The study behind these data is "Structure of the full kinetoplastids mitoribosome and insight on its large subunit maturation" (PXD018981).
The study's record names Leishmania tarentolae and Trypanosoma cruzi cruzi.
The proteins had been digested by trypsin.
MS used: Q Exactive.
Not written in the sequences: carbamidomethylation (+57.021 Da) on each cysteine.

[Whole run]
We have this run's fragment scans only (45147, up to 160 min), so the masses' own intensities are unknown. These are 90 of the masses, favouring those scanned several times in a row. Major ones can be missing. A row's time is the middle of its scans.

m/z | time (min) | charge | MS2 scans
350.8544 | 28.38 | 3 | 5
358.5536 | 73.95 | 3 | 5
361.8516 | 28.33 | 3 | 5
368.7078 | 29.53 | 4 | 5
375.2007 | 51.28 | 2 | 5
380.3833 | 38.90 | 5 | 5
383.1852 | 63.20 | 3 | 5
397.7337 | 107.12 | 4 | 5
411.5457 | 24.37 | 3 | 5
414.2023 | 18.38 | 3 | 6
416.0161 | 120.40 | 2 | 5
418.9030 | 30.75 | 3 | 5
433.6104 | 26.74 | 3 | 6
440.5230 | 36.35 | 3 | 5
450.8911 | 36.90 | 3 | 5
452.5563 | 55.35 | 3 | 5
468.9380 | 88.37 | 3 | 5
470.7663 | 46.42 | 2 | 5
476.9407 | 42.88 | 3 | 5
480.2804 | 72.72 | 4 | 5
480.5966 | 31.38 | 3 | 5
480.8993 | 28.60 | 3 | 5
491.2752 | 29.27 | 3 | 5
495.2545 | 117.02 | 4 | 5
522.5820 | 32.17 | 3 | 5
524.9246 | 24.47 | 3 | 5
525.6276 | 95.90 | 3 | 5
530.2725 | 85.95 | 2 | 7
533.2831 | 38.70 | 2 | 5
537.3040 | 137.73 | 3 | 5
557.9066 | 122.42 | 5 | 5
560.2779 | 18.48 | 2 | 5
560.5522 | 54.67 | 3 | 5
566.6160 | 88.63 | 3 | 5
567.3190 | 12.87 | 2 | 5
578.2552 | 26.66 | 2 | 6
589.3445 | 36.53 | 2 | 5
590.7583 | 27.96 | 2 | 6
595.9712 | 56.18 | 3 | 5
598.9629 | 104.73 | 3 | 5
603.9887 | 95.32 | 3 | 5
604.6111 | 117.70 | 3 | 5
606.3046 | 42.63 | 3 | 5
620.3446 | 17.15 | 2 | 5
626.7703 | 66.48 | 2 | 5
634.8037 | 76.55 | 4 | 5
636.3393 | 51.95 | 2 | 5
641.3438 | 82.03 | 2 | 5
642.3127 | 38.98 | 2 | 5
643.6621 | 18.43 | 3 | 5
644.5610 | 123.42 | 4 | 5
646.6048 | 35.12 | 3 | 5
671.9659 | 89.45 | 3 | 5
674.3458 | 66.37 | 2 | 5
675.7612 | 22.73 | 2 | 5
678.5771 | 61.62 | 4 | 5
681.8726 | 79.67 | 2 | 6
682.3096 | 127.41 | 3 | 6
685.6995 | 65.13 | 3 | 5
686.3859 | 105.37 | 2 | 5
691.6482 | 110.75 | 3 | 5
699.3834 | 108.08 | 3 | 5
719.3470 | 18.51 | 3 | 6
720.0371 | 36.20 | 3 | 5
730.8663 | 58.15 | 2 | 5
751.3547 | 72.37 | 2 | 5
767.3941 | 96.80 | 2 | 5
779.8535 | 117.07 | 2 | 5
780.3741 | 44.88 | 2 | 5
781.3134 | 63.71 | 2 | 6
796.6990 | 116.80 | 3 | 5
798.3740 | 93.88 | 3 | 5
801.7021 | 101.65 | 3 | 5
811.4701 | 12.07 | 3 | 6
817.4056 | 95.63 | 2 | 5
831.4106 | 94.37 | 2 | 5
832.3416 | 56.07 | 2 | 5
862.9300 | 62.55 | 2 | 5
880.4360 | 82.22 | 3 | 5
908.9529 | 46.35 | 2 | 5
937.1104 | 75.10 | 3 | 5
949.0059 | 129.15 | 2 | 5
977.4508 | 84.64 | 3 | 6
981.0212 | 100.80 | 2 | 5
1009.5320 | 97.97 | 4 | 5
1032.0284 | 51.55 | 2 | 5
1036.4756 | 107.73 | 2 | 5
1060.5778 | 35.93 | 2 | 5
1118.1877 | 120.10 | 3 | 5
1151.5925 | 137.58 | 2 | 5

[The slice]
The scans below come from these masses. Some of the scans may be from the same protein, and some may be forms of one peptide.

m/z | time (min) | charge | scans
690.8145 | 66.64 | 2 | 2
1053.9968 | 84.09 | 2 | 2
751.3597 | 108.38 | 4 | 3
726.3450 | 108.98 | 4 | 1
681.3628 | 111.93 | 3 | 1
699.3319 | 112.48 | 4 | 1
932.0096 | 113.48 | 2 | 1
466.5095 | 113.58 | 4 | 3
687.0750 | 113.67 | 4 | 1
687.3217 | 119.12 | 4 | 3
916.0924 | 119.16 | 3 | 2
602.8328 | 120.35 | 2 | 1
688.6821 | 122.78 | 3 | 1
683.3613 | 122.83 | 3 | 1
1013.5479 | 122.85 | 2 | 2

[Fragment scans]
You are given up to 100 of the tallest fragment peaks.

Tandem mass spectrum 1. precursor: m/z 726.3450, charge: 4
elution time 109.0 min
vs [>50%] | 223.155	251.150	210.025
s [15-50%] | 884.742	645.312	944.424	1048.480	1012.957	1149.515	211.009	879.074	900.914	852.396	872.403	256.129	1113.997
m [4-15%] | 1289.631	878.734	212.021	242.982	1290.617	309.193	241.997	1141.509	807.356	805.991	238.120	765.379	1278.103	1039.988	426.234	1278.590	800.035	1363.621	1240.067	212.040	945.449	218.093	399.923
Assignments: 645.31 [y10++], 872.40 [y14++], 900.91 [y15++], 944.42 [y16++], 1012.96 [y17++], 1048.48 [y18++], 1114.00 [y19++], 1149.52 [y20++], 852.40 [y23+++], 884.74 [y24+++], 251.15 [b2], 223.16 [a2], 238.12 [int PGT-H2O], 256.13 [int PGT], 426.23 [int PGTVA]
Likeliest peptide: HLPGTVAMAHSGPNQN[Deamidated]GSQFFFNMRR [85%]; or something else [15%]
From: Peptidyl-prolyl cis-trans isomerase (C3747_22g231, A0A2V2X892, Trypanosoma cruzi)

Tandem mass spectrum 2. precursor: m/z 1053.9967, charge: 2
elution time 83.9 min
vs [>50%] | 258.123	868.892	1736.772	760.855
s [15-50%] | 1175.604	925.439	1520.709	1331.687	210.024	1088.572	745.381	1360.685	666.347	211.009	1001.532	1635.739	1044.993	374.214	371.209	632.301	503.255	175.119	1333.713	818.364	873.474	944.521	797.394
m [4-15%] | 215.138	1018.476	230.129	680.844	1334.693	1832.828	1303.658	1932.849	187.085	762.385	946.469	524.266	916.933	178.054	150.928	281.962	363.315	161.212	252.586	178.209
Assignments: 175.12 [y1], 374.21 [y3], 503.26 [y4], 632.30 [y5], 745.38 [y6], 873.47 [y7], 944.52 [y8], 1001.53 [y9], 1088.57 [y10], 1175.60 [y11], 1303.66 [y12], 1360.69 [y13], 680.84 [y13++], 1520.71 [y14], 760.86 [y14++], 1635.74 [y15], 818.36 [y15++], 1736.77 [y16], 868.89 [y16++], 925.44 [y17++], 1018.48 [y18++], 258.12 [b2], 371.21 [b3], 1932.85 [b18], 1832.83 [y17-NH3], 916.93 [y17-NH3++], 230.13 [a2], 1044.99 [precursor-H2O++], 215.14 [int IT]
Likeliest peptide: AWITDCGQSSGAKLEEAQR [99%]
From: Peptidyl-prolyl cis-trans isomerase (C3747_22g231, A0A2V2X892, Trypanosoma cruzi)

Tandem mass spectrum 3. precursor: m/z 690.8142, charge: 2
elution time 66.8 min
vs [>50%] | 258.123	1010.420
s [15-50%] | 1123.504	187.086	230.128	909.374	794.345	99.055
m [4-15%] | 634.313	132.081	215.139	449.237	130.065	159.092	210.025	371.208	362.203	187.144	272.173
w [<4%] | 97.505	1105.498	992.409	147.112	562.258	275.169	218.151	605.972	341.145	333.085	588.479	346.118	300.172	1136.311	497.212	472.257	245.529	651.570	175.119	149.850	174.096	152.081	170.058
Against scan 2, this peptide measures about 726.36 Da lighter. Shared peaks include scan 2's b2 and b3. Moved by the same mass: that scan's y7 to 147.11 (y1 here), y8 to 218.15 (y2 here), y9 to 275.17 (y3 here), y10 to 362.20 (y4 here), y11 to 449.24 (y5 here).
Assignments: 147.11 [y1], 218.15 [y2], 275.17 [y3], 362.20 [y4], 449.24 [y5], 634.31 [y7], 794.35 [y8], 909.37 [y9], 1010.42 [y10], 1123.50 [y11], 562.26 [y11++], 258.12 [b2], 371.21 [b3], 472.26 [b4], 992.41 [y10-H2O], 1105.50 [y11-H2O], 230.13 [a2], 187.14 [int IT-CO], 215.14 [int IT], 272.17 [int WI-CO], 300.17 [int WI], 333.09 [int DCG], 346.12 [int CGQ], 159.09 [Imm-W]
Likeliest peptide: AWITDCGQSSGAK [99%]
From: Peptidyl-prolyl cis-trans isomerase (C3747_22g231, A0A2V2X892, Trypanosoma cruzi)

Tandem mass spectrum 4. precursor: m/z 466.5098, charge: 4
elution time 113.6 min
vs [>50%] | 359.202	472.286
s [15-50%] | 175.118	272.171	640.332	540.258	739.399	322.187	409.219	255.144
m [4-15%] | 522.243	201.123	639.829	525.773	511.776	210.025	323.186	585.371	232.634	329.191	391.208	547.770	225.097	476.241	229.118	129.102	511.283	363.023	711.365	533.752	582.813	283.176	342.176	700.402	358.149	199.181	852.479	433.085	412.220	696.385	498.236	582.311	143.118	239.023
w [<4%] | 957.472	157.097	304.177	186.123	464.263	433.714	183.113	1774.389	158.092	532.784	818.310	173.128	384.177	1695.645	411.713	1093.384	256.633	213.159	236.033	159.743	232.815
Assignments: 175.12 [y1], 272.17 [y2], 359.20 [y3], 472.29 [y4], 585.37 [y5], 700.40 [y6], 322.19 [b3], 409.22 [b4], 540.26 [b5], 411.71 [b8++], 476.24 [b9++], 525.77 [b10++], 582.31 [b11++], 639.83 [b12++], 158.09 [y1-NH3], 255.14 [y2-NH3], 342.18 [y3-NH3], 304.18 [b3-H2O], 391.21 [b4-H2O], 522.24 [b5-H2O], 173.13 [int IS-CO], 183.11 [int IS-H2O], 186.12 [int GK], 201.12 [int IS], 213.16 [int VL], 225.10 [int HS], 229.12 [int EV], 283.18 [int PGK], 412.22 [int PGKE], 511.28 [int PGKEV], 582.81 [b11++ M+1], 640.33 [b12++ M+1]
Likeliest peptide: ALHSMPGKEVLDLISPR [99%]
From: Peptidyl-prolyl cis-trans isomerase (C3747_22g231, A0A2V2X892, Trypanosoma cruzi)

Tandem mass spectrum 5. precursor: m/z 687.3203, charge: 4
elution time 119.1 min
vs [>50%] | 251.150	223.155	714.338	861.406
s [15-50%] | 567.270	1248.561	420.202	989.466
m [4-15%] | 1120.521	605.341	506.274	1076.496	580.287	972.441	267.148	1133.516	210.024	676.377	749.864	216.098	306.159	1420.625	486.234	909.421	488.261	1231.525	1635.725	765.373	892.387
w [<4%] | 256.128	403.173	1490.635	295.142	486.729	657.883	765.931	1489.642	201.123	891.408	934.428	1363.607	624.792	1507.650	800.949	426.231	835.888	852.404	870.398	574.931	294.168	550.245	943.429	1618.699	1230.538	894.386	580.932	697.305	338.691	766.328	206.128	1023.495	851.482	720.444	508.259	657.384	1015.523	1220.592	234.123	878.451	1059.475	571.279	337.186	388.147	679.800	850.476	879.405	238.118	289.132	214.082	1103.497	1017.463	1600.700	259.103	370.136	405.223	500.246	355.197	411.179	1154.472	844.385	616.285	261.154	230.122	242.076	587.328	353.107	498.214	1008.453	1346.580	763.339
Assignments: 306.16 [y2], 420.20 [y3], 567.27 [y4], 714.34 [y5], 861.41 [y6], 989.47 [y7], 1076.50 [y8], 1133.52 [y9], 1490.64 [y12], 870.40 [y24+++], 251.15 [b2], 405.22 [b4], 506.27 [b5], 605.34 [b6], 676.38 [b7], 338.69 [b7++], 878.45 [b9], 1015.52 [b10], 508.26 [b10++], 580.29 [b12++], 749.86 [b15++], 500.25 [b15+++], 835.89 [b17++], 879.41 [b18++], 943.43 [b19++], 289.13 [y2-NH3], 403.17 [y3-NH3], 550.25 [y4-NH3], 697.31 [y5-NH3], 844.39 [y6-NH3], 972.44 [y7-NH3], 1059.48 [y8-NH3], 1230.54 [y10-H2O], 1231.53 [y10-NH3], 679.80 [y11-H2O++], 488.26 [b5-H2O], 587.33 [b6-H2O], 294.17 [b6-H2O++], 571.28 [b12-H2O++], 934.43 [b19-H2O++], 1008.45 [b20-NH3++], 223.16 [a2], 201.12 [int TV], 216.10 [int SQ], 238.12 [int PGT-H2O], 256.13 [int PGT], 267.15 [int FF-CO], 295.14 [int FF], 355.20 [int PGTV], 388.15 [int QN[Deamidated]GS], 411.18 [int AMAH], 426.23 [int PGTVA]
Likeliest peptide: HLPGTVAMAHSGPNQN[Deamidated]GSQFFFNMR [98%]
From: Peptidyl-prolyl cis-trans isomerase (C3747_22g231, A0A2V2X892, Trypanosoma cruzi)

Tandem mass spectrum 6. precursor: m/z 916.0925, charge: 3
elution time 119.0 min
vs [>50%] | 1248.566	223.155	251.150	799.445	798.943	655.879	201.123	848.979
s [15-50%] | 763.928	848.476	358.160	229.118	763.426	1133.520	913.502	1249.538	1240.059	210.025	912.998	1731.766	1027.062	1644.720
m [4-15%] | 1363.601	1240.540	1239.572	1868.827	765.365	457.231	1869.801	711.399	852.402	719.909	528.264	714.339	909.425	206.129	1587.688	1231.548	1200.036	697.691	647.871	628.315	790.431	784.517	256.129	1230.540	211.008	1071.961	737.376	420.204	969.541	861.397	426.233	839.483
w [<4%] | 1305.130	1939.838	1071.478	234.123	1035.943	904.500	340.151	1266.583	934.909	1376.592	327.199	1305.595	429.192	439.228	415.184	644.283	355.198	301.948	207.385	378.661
Same neutral mass as scan 5, in a different charge state and at about the same time. The peaks in common include scan 5's b2, y3, y5, y6 and y9.
Assignments: 420.20 [y3], 714.34 [y5], 861.40 [y6], 1133.52 [y9], 1248.57 [y10], 1376.59 [y11], 1587.69 [y13], 1644.72 [y14], 1731.77 [y15], 1868.83 [y16], 934.91 [y16++], 1939.84 [y17], 1035.94 [y18++], 1071.48 [y19++], 1200.04 [y22++], 1305.13 [y24++], 251.15 [b2], 1230.54 [y10-H2O], 1239.57 [y23-H2O++], 1240.06 [y23-NH3++], 223.16 [a2], 256.13 [int PGT], 355.20 [int PGTV], 426.23 [int PGTVA], 1231.55 [y10-H2O M+1]
Likeliest peptide: HLPGTVAMAHSGPNQN[Deamidated]GSQFFFNMR [90%]; or HLPGTVAMAHSGPN[Deamidated]QNGSQFFFNMR [5%]
From: Peptidyl-prolyl cis-trans isomerase (C3747_22g231, A0A2V2X892, Trypanosoma cruzi)

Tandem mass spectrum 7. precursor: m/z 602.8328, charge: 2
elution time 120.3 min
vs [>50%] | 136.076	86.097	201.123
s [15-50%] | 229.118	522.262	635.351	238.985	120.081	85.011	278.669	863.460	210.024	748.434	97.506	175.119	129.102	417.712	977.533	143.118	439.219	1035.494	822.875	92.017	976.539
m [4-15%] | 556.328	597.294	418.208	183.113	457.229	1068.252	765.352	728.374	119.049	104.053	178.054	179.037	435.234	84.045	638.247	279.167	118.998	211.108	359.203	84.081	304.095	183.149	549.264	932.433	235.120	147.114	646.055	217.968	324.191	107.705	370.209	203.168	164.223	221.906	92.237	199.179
Assignments: 435.23 [y3], 522.26 [y4], 635.35 [y5], 748.43 [y6], 863.46 [y7], 976.54 [y8], 229.12 [b2], 457.23 [b4], 418.21 [y3-NH3], 211.11 [b2-H2O], 324.19 [b3-H2O], 439.22 [b4-H2O], 201.12 [a2], 84.05 [Imm-E-H2O], 86.10 [Imm-L/I], 136.08 [Imm-Y]
Likeliest peptide: EVLDLISPRY [99%]
From: Peptidyl-prolyl cis-trans isomerase (C3747_22g231, A0A2V2X892, Trypanosoma cruzi)

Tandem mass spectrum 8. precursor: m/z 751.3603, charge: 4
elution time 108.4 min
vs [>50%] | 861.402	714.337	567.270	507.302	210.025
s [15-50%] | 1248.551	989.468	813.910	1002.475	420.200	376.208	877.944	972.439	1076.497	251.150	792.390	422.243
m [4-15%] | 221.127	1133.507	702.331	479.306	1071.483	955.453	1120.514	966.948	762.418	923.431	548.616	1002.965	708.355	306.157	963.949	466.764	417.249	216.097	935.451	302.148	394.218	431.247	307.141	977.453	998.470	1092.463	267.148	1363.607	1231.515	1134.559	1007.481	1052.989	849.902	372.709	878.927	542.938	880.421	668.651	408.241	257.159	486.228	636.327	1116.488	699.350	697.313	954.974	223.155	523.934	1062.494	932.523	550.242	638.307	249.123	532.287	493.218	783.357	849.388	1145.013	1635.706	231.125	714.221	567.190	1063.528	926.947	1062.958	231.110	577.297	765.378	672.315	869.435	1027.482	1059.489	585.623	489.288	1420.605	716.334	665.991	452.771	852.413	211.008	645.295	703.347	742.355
Relative to scan 6, the neutral mass is about 256.16 Da heavier. Recurring here: scan 6's y3, y5, y6, y9, y10 and y19++. Moved by the same mass: scan 6's b2 to 507.30 (b5 here).
Assignments: 306.16 [y2], 420.20 [y3], 567.27 [y4], 714.34 [y5], 861.40 [y6], 989.47 [y7], 1076.50 [y8], 1133.51 [y9], 1248.55 [y10], 1071.48 [y19++], 257.16 [b3], 394.22 [b4], 507.30 [b5], 221.13 [b7+++], 762.42 [b8], 431.25 [b9++], 932.52 [b10], 466.76 [b10++], 532.29 [b11++], 636.33 [b13++], 708.36 [b15++], 813.91 [b17++], 542.94 [b17+++], 877.94 [b18++], 585.62 [b18+++], 935.45 [b19++], 963.95 [b20++], 1007.48 [b21++], 550.24 [y4-NH3], 697.31 [y5-NH3], 972.44 [y7-NH3], 1059.49 [y8-NH3], 1116.49 [y9-NH3], 1231.52 [y10-NH3], 1062.96 [y19-NH3++], 376.21 [b4-H2O], 489.29 [b5-H2O], 372.71 [b8-H2O++], 422.24 [b9-H2O++], 699.35 [b15-H2O++], 869.44 [b18-NH3++], 926.95 [b19-NH3++], 954.97 [b20-H2O++], 955.45 [b20-NH3++], 998.47 [b21-H2O++], 1062.49 [b22-H2O++], 479.31 [a5], 216.10 [int SQ], 223.16 [int HL-CO], 251.15 [int HL]
Likeliest peptide: AGKHLPGTVAMAHSGPNQN[Deamidated]GSQFFFNMR [99%]
From: Peptidyl-prolyl cis-trans isomerase (C3747_22g231, A0A2V2X892, Trypanosoma cruzi)

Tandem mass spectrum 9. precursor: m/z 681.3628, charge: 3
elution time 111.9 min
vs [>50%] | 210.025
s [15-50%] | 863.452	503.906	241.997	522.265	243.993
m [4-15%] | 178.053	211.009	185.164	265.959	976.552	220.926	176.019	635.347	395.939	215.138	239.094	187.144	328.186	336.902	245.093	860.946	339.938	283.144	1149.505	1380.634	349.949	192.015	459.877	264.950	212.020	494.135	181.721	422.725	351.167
Against scan 7, the neutral mass is about 837.42 Da heavier. The peaks in common include scan 7's y4, y5, y7 and y8.
Assignments: 522.27 [y4], 635.35 [y5], 863.45 [y7], 976.55 [y8], 860.95 [y15++]
Likeliest peptide: ALHSM[Oxidation]PGKEVLDLISPRY [90%]
From: Peptidyl-prolyl cis-trans isomerase (C3747_22g231, A0A2V2X892, Trypanosoma cruzi)

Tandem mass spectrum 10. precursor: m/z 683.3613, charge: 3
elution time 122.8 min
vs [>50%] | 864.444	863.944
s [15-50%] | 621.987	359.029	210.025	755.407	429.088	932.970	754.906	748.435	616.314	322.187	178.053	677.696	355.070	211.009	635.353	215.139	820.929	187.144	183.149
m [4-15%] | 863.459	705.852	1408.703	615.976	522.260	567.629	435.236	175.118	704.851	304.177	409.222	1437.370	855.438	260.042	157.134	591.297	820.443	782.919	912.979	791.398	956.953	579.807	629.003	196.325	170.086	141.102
Assignments: 435.24 [y3], 522.26 [y4], 635.35 [y5], 748.44 [y6], 863.46 [y7], 754.91 [y13++], 863.94 [y15++], 621.99 [y16+++], 322.19 [b3], 409.22 [b4], 855.44 [y15-NH3++], 304.18 [b3-H2O], 157.13 [a2], 755.41 [y13++ M+1], 864.44 [y15++ M+1]
Likeliest peptide: ALHSMPGKEVLDLISPRY, carrying a sodium ion in place of a proton (+21.982 Da) at an undetermined site [40%]; or something else [60%]
From: Peptidyl-prolyl cis-trans isomerase (C3747_22g231, A0A2V2X892, Trypanosoma cruzi), if the peptide is right

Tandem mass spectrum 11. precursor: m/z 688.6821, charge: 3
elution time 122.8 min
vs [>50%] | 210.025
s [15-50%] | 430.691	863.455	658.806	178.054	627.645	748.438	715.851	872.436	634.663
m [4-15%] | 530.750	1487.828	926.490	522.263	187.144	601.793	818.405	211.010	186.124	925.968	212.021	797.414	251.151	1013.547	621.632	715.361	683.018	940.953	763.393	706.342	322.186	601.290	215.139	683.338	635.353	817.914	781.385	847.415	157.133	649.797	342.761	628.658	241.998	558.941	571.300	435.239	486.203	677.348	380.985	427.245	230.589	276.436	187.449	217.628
Assignments: 435.24 [y3], 522.26 [y4], 635.35 [y5], 748.44 [y6], 863.46 [y7], 322.19 [b3], 601.29 [b11++], 658.81 [b12++], 715.36 [b13++], 677.35 [y11-NH3++], 486.20 [b9-H2O++], 649.80 [b12-H2O++], 706.34 [b13-H2O++], 157.13 [a2], 683.02 [precursor-NH3+++], 601.79 [b11++ M+1]
Likeliest peptide: ALHSMPGKEVLDLISPRY plus a potassium ion in place of a proton (+37.956 Da), site not determined [40%]; or something else [60%]
From: Peptidyl-prolyl cis-trans isomerase (C3747_22g231, A0A2V2X892, Trypanosoma cruzi), if the peptide is right

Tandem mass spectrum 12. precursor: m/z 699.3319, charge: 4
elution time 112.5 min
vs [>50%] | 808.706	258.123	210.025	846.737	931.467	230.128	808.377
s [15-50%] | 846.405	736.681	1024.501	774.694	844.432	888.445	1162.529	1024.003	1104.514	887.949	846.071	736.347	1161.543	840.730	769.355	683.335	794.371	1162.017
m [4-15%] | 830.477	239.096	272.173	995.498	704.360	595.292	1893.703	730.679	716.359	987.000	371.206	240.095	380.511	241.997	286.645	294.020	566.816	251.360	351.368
Assignments: 595.29 [y10++], 716.36 [y12++], 844.43 [y15++], 887.95 [y16++], 931.47 [y17++], 995.50 [y18++], 1024.00 [y19++], 736.35 [y20+++], 1161.54 [y21++], 774.69 [y21+++], 808.38 [y22+++], 846.07 [y23+++], 258.12 [b2], 371.21 [b3], 794.37 [b15-NH3++], 230.13 [a2], 736.68 [y20+++ M+1], 808.71 [y22+++ M+1], 846.41 [y23+++ M+1], 846.74 [y23+++ M+2], 888.45 [y16++ M+1], 1024.50 [y19++ M+1]
Likeliest peptide: AWITDCGQSSGAKLEEAQRALCGER via the M+1 peak [90%]
From: Peptidyl-prolyl cis-trans isomerase (C3747_22g231, A0A2V2X892, Trypanosoma cruzi)

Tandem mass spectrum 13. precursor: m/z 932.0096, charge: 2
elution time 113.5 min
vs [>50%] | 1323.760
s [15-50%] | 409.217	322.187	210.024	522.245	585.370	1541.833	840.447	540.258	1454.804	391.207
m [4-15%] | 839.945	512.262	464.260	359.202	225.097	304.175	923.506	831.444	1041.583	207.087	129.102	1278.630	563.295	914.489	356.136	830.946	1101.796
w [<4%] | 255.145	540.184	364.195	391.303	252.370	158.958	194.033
The same neutral mass as scan 4, at another charge and at about the same time. Recurring here: that scan's b3, b4, b5, y3 and y5.
Assignments: 359.20 [y3], 585.37 [y5], 1041.58 [y9], 1323.76 [y12], 1454.80 [y13], 1541.83 [y14], 839.95 [y15++], 322.19 [b3], 409.22 [b4], 540.26 [b5], 255.15 [y2-NH3], 830.95 [y15-H2O++], 831.44 [y15-NH3++], 304.18 [b3-H2O], 391.21 [b4-H2O], 522.25 [b5-H2O], 512.26 [a5], 923.51 [precursor-NH3++], 207.09 [int HS-H2O], 225.10 [int HS], 356.14 [int HSM], 840.45 [y15++ M+1]
Likeliest peptide: ALHSMPGKEVLDLISPR [90%]
From: Peptidyl-prolyl cis-trans isomerase (C3747_22g231, A0A2V2X892, Trypanosoma cruzi)

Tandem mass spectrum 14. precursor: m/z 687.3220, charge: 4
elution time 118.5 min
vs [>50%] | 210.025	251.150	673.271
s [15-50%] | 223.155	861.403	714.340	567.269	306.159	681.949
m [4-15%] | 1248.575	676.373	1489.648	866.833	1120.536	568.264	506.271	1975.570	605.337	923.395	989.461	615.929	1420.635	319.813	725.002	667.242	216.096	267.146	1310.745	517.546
The same neutral mass as scan 6, in a different charge state and at about the same time. Shared peaks include scan 6's b2, y5 and y6.
Assignments: 306.16 [y2], 567.27 [y4], 714.34 [y5], 861.40 [y6], 989.46 [y7], 1248.58 [y23++], 251.15 [b2], 506.27 [b5], 605.34 [b6], 676.37 [b7], 223.16 [a2], 216.10 [int SQ]
Likeliest peptide: HLPGTVAMAHSGPNQN[Deamidated]GSQFFFNMR [70%]; or HLPGTVAMAHSGPN[Deamidated]QNGSQFFFNMR [15%]; or something else [15%]
From: Peptidyl-prolyl cis-trans isomerase (C3747_22g231, A0A2V2X892, Trypanosoma cruzi)

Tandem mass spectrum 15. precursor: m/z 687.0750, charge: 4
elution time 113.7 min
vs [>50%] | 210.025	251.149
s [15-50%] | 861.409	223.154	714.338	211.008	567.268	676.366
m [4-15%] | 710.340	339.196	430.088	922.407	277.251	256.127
Compared with scan 5, this peptide measures about 0.98 Da lighter. Shared peaks include that scan's b2, b7, y4, y5 and y6.
Assignments: 567.27 [y4], 714.34 [y5], 861.41 [y6], 251.15 [b2], 676.37 [b7], 223.15 [a2], 256.13 [int PGT]
Likeliest peptide: HLPGTVAMAHSGPNQNGSQFFFNMR [60%]; or something else [40%]
From: Peptidyl-prolyl cis-trans isomerase (C3747_22g231, A0A2V2X892, Trypanosoma cruzi), if the peptide is right

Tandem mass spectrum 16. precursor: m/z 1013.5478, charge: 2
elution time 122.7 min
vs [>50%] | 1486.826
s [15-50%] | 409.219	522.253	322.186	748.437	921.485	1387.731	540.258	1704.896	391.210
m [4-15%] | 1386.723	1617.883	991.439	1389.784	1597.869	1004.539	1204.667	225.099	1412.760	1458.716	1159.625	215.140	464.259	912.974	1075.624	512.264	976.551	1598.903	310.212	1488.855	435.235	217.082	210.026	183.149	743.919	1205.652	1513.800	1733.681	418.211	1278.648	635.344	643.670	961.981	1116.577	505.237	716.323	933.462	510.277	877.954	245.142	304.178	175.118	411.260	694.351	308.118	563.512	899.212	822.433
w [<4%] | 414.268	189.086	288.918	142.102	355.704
Against scan 4, this peptide measures about 163.07 Da heavier. Shared peaks include scan 4's b3, b4 and b5. Shifted by that mass: scan 4's y2 to 435.24 (y3 here), y4 to 635.34 (y5 here), y5 to 748.44 (y6 here).
Assignments: 435.24 [y3], 635.34 [y5], 748.44 [y6], 976.55 [y8], 1075.62 [y9], 1204.67 [y10], 1389.78 [y12], 1486.83 [y13], 743.92 [y13++], 1617.88 [y14], 1704.90 [y15], 921.49 [y16++], 322.19 [b3], 409.22 [b4], 540.26 [b5], 822.43 [b8], 1278.65 [b12], 418.21 [y3-NH3], 505.24 [y4-NH3], 912.97 [y16-NH3++], 304.18 [b3-H2O], 391.21 [b4-H2O], 522.25 [b5-H2O], 933.46 [b9-H2O], 512.26 [a5], 1004.54 [precursor-H2O++], 225.10 [int HS], 411.26 [int LISP]
Likeliest peptide: ALHSMPGKEVLDLISPRY [99%]
From: Peptidyl-prolyl cis-trans isomerase (C3747_22g231, A0A2V2X892, Trypanosoma cruzi)

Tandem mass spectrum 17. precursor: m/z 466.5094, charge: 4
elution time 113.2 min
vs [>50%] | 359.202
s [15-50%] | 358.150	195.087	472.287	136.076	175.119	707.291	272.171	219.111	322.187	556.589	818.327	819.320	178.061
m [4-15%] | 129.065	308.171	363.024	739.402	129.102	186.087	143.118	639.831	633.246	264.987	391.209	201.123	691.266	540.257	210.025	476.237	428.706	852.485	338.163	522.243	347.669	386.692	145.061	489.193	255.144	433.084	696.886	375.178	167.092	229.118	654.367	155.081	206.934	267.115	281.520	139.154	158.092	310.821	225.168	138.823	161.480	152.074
Same precursor as scan 4 and at about the same time. Shared peaks include scan 4's b3, b5, b9++, b12++, y1, y2, y3 and y4.
Assignments: 175.12 [y1], 272.17 [y2], 359.20 [y3], 472.29 [y4], 322.19 [b3], 540.26 [b5], 347.67 [b7++], 476.24 [b9++], 639.83 [b12++], 158.09 [y1-NH3], 255.14 [y2-NH3], 391.21 [b4-H2O], 522.24 [b5-H2O]
Likeliest peptide: ALHSMPGKEVLDLISPR [99%]
From: Peptidyl-prolyl cis-trans isomerase (C3747_22g231, A0A2V2X892, Trypanosoma cruzi)

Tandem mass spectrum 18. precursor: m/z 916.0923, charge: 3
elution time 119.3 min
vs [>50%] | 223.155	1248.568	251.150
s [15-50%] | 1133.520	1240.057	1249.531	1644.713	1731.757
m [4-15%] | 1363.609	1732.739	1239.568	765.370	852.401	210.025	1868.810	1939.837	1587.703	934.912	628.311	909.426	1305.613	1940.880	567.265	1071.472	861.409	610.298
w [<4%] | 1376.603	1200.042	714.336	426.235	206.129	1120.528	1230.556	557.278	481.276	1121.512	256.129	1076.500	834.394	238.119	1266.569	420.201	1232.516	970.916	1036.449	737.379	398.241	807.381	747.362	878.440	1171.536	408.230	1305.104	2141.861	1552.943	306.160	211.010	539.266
The same precursor as scan 6 and at about the same time. The peaks in common include that scan's y14, y15, y16, y16++, y17, y19++, y22++ and y24++.
Assignments: 306.16 [y2], 420.20 [y3], 567.27 [y4], 714.34 [y5], 861.41 [y6], 1076.50 [y8], 1133.52 [y9], 1248.57 [y10], 1376.60 [y11], 1587.70 [y13], 1644.71 [y14], 1731.76 [y15], 1868.81 [y16], 934.91 [y16++], 1939.84 [y17], 1071.47 [y19++], 1171.54 [y21++], 1200.04 [y22++], 1305.10 [y24++], 251.15 [b2], 878.44 [b9], 807.38 [b16++], 1230.56 [y10-H2O], 1239.57 [y23-H2O++], 1240.06 [y23-NH3++], 223.16 [a2], 238.12 [int PGT-H2O], 256.13 [int PGT], 426.24 [int PGTVA], 557.28 [int PGTVAM], 1305.61 [y24++ M+1]
Likeliest peptide: HLPGTVAMAHSGPNQN[Deamidated]GSQFFFNMR [90%]
From: Peptidyl-prolyl cis-trans isomerase (C3747_22g231, A0A2V2X892, Trypanosoma cruzi)

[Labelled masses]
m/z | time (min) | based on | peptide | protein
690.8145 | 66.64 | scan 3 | AWITDCGQSSGAK | Peptidyl-prolyl cis-trans isomerase (A0A2V2X892)
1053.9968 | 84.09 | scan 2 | AWITDCGQSSGAKLEEAQR | Peptidyl-prolyl cis-trans isomerase (A0A2V2X892)
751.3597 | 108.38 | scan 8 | AGKHLPGTVAMAHSGPNQN[Deamidated]GSQFFFNMR | Peptidyl-prolyl cis-trans isomerase (A0A2V2X892)
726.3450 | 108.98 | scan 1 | HLPGTVAMAHSGPNQN[Deamidated]GSQFFFNMRR | Peptidyl-prolyl cis-trans isomerase (A0A2V2X892)
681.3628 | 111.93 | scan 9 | ALHSM[Oxidation]PGKEVLDLISPRY | Peptidyl-prolyl cis-trans isomerase (A0A2V2X892)
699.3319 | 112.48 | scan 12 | AWITDCGQSSGAKLEEAQRALCGER via the M+1 peak | Peptidyl-prolyl cis-trans isomerase (A0A2V2X892)
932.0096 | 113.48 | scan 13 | ALHSMPGKEVLDLISPR | Peptidyl-prolyl cis-trans isomerase (A0A2V2X892)
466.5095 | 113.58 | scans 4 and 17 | ALHSMPGKEVLDLISPR | Peptidyl-prolyl cis-trans isomerase (A0A2V2X892)
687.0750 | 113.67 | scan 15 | HLPGTVAMAHSGPNQNGSQFFFNMR (uncertain) | Peptidyl-prolyl cis-trans isomerase (A0A2V2X892), if the peptide is right
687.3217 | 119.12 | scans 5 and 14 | HLPGTVAMAHSGPNQN[Deamidated]GSQFFFNMR | Peptidyl-prolyl cis-trans isomerase (A0A2V2X892)
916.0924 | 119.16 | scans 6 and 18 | HLPGTVAMAHSGPNQN[Deamidated]GSQFFFNMR | Peptidyl-prolyl cis-trans isomerase (A0A2V2X892)
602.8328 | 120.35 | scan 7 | EVLDLISPRY | Peptidyl-prolyl cis-trans isomerase (A0A2V2X892)
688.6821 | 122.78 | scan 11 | ALHSMPGKEVLDLISPRY and a potassium ion in place of a proton (+37.956 Da), position not fixed by the fragments (only a guess) | Peptidyl-prolyl cis-trans isomerase (A0A2V2X892), if the peptide is right
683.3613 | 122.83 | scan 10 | ALHSMPGKEVLDLISPRY and a sodium ion in place of a proton (+21.982 Da), position not fixed by the fragments (only a guess) | Peptidyl-prolyl cis-trans isomerase (A0A2V2X892), if the peptide is right
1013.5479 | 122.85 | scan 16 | ALHSMPGKEVLDLISPRY | Peptidyl-prolyl cis-trans isomerase (A0A2V2X892)

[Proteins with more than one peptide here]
- Scans 1, 2, 3, 4, 5, 6, 7, 8, 9, 12, 13, 14, 16, 17 and 18: 9 peptides of Peptidyl-prolyl cis-trans isomerase (C3747_22g231, A0A2V2X892, Trypanosoma cruzi). These scans cover residues 122-150 and 189-231 of its 231 residues. Scans 10, 11 and 15 may belong here too.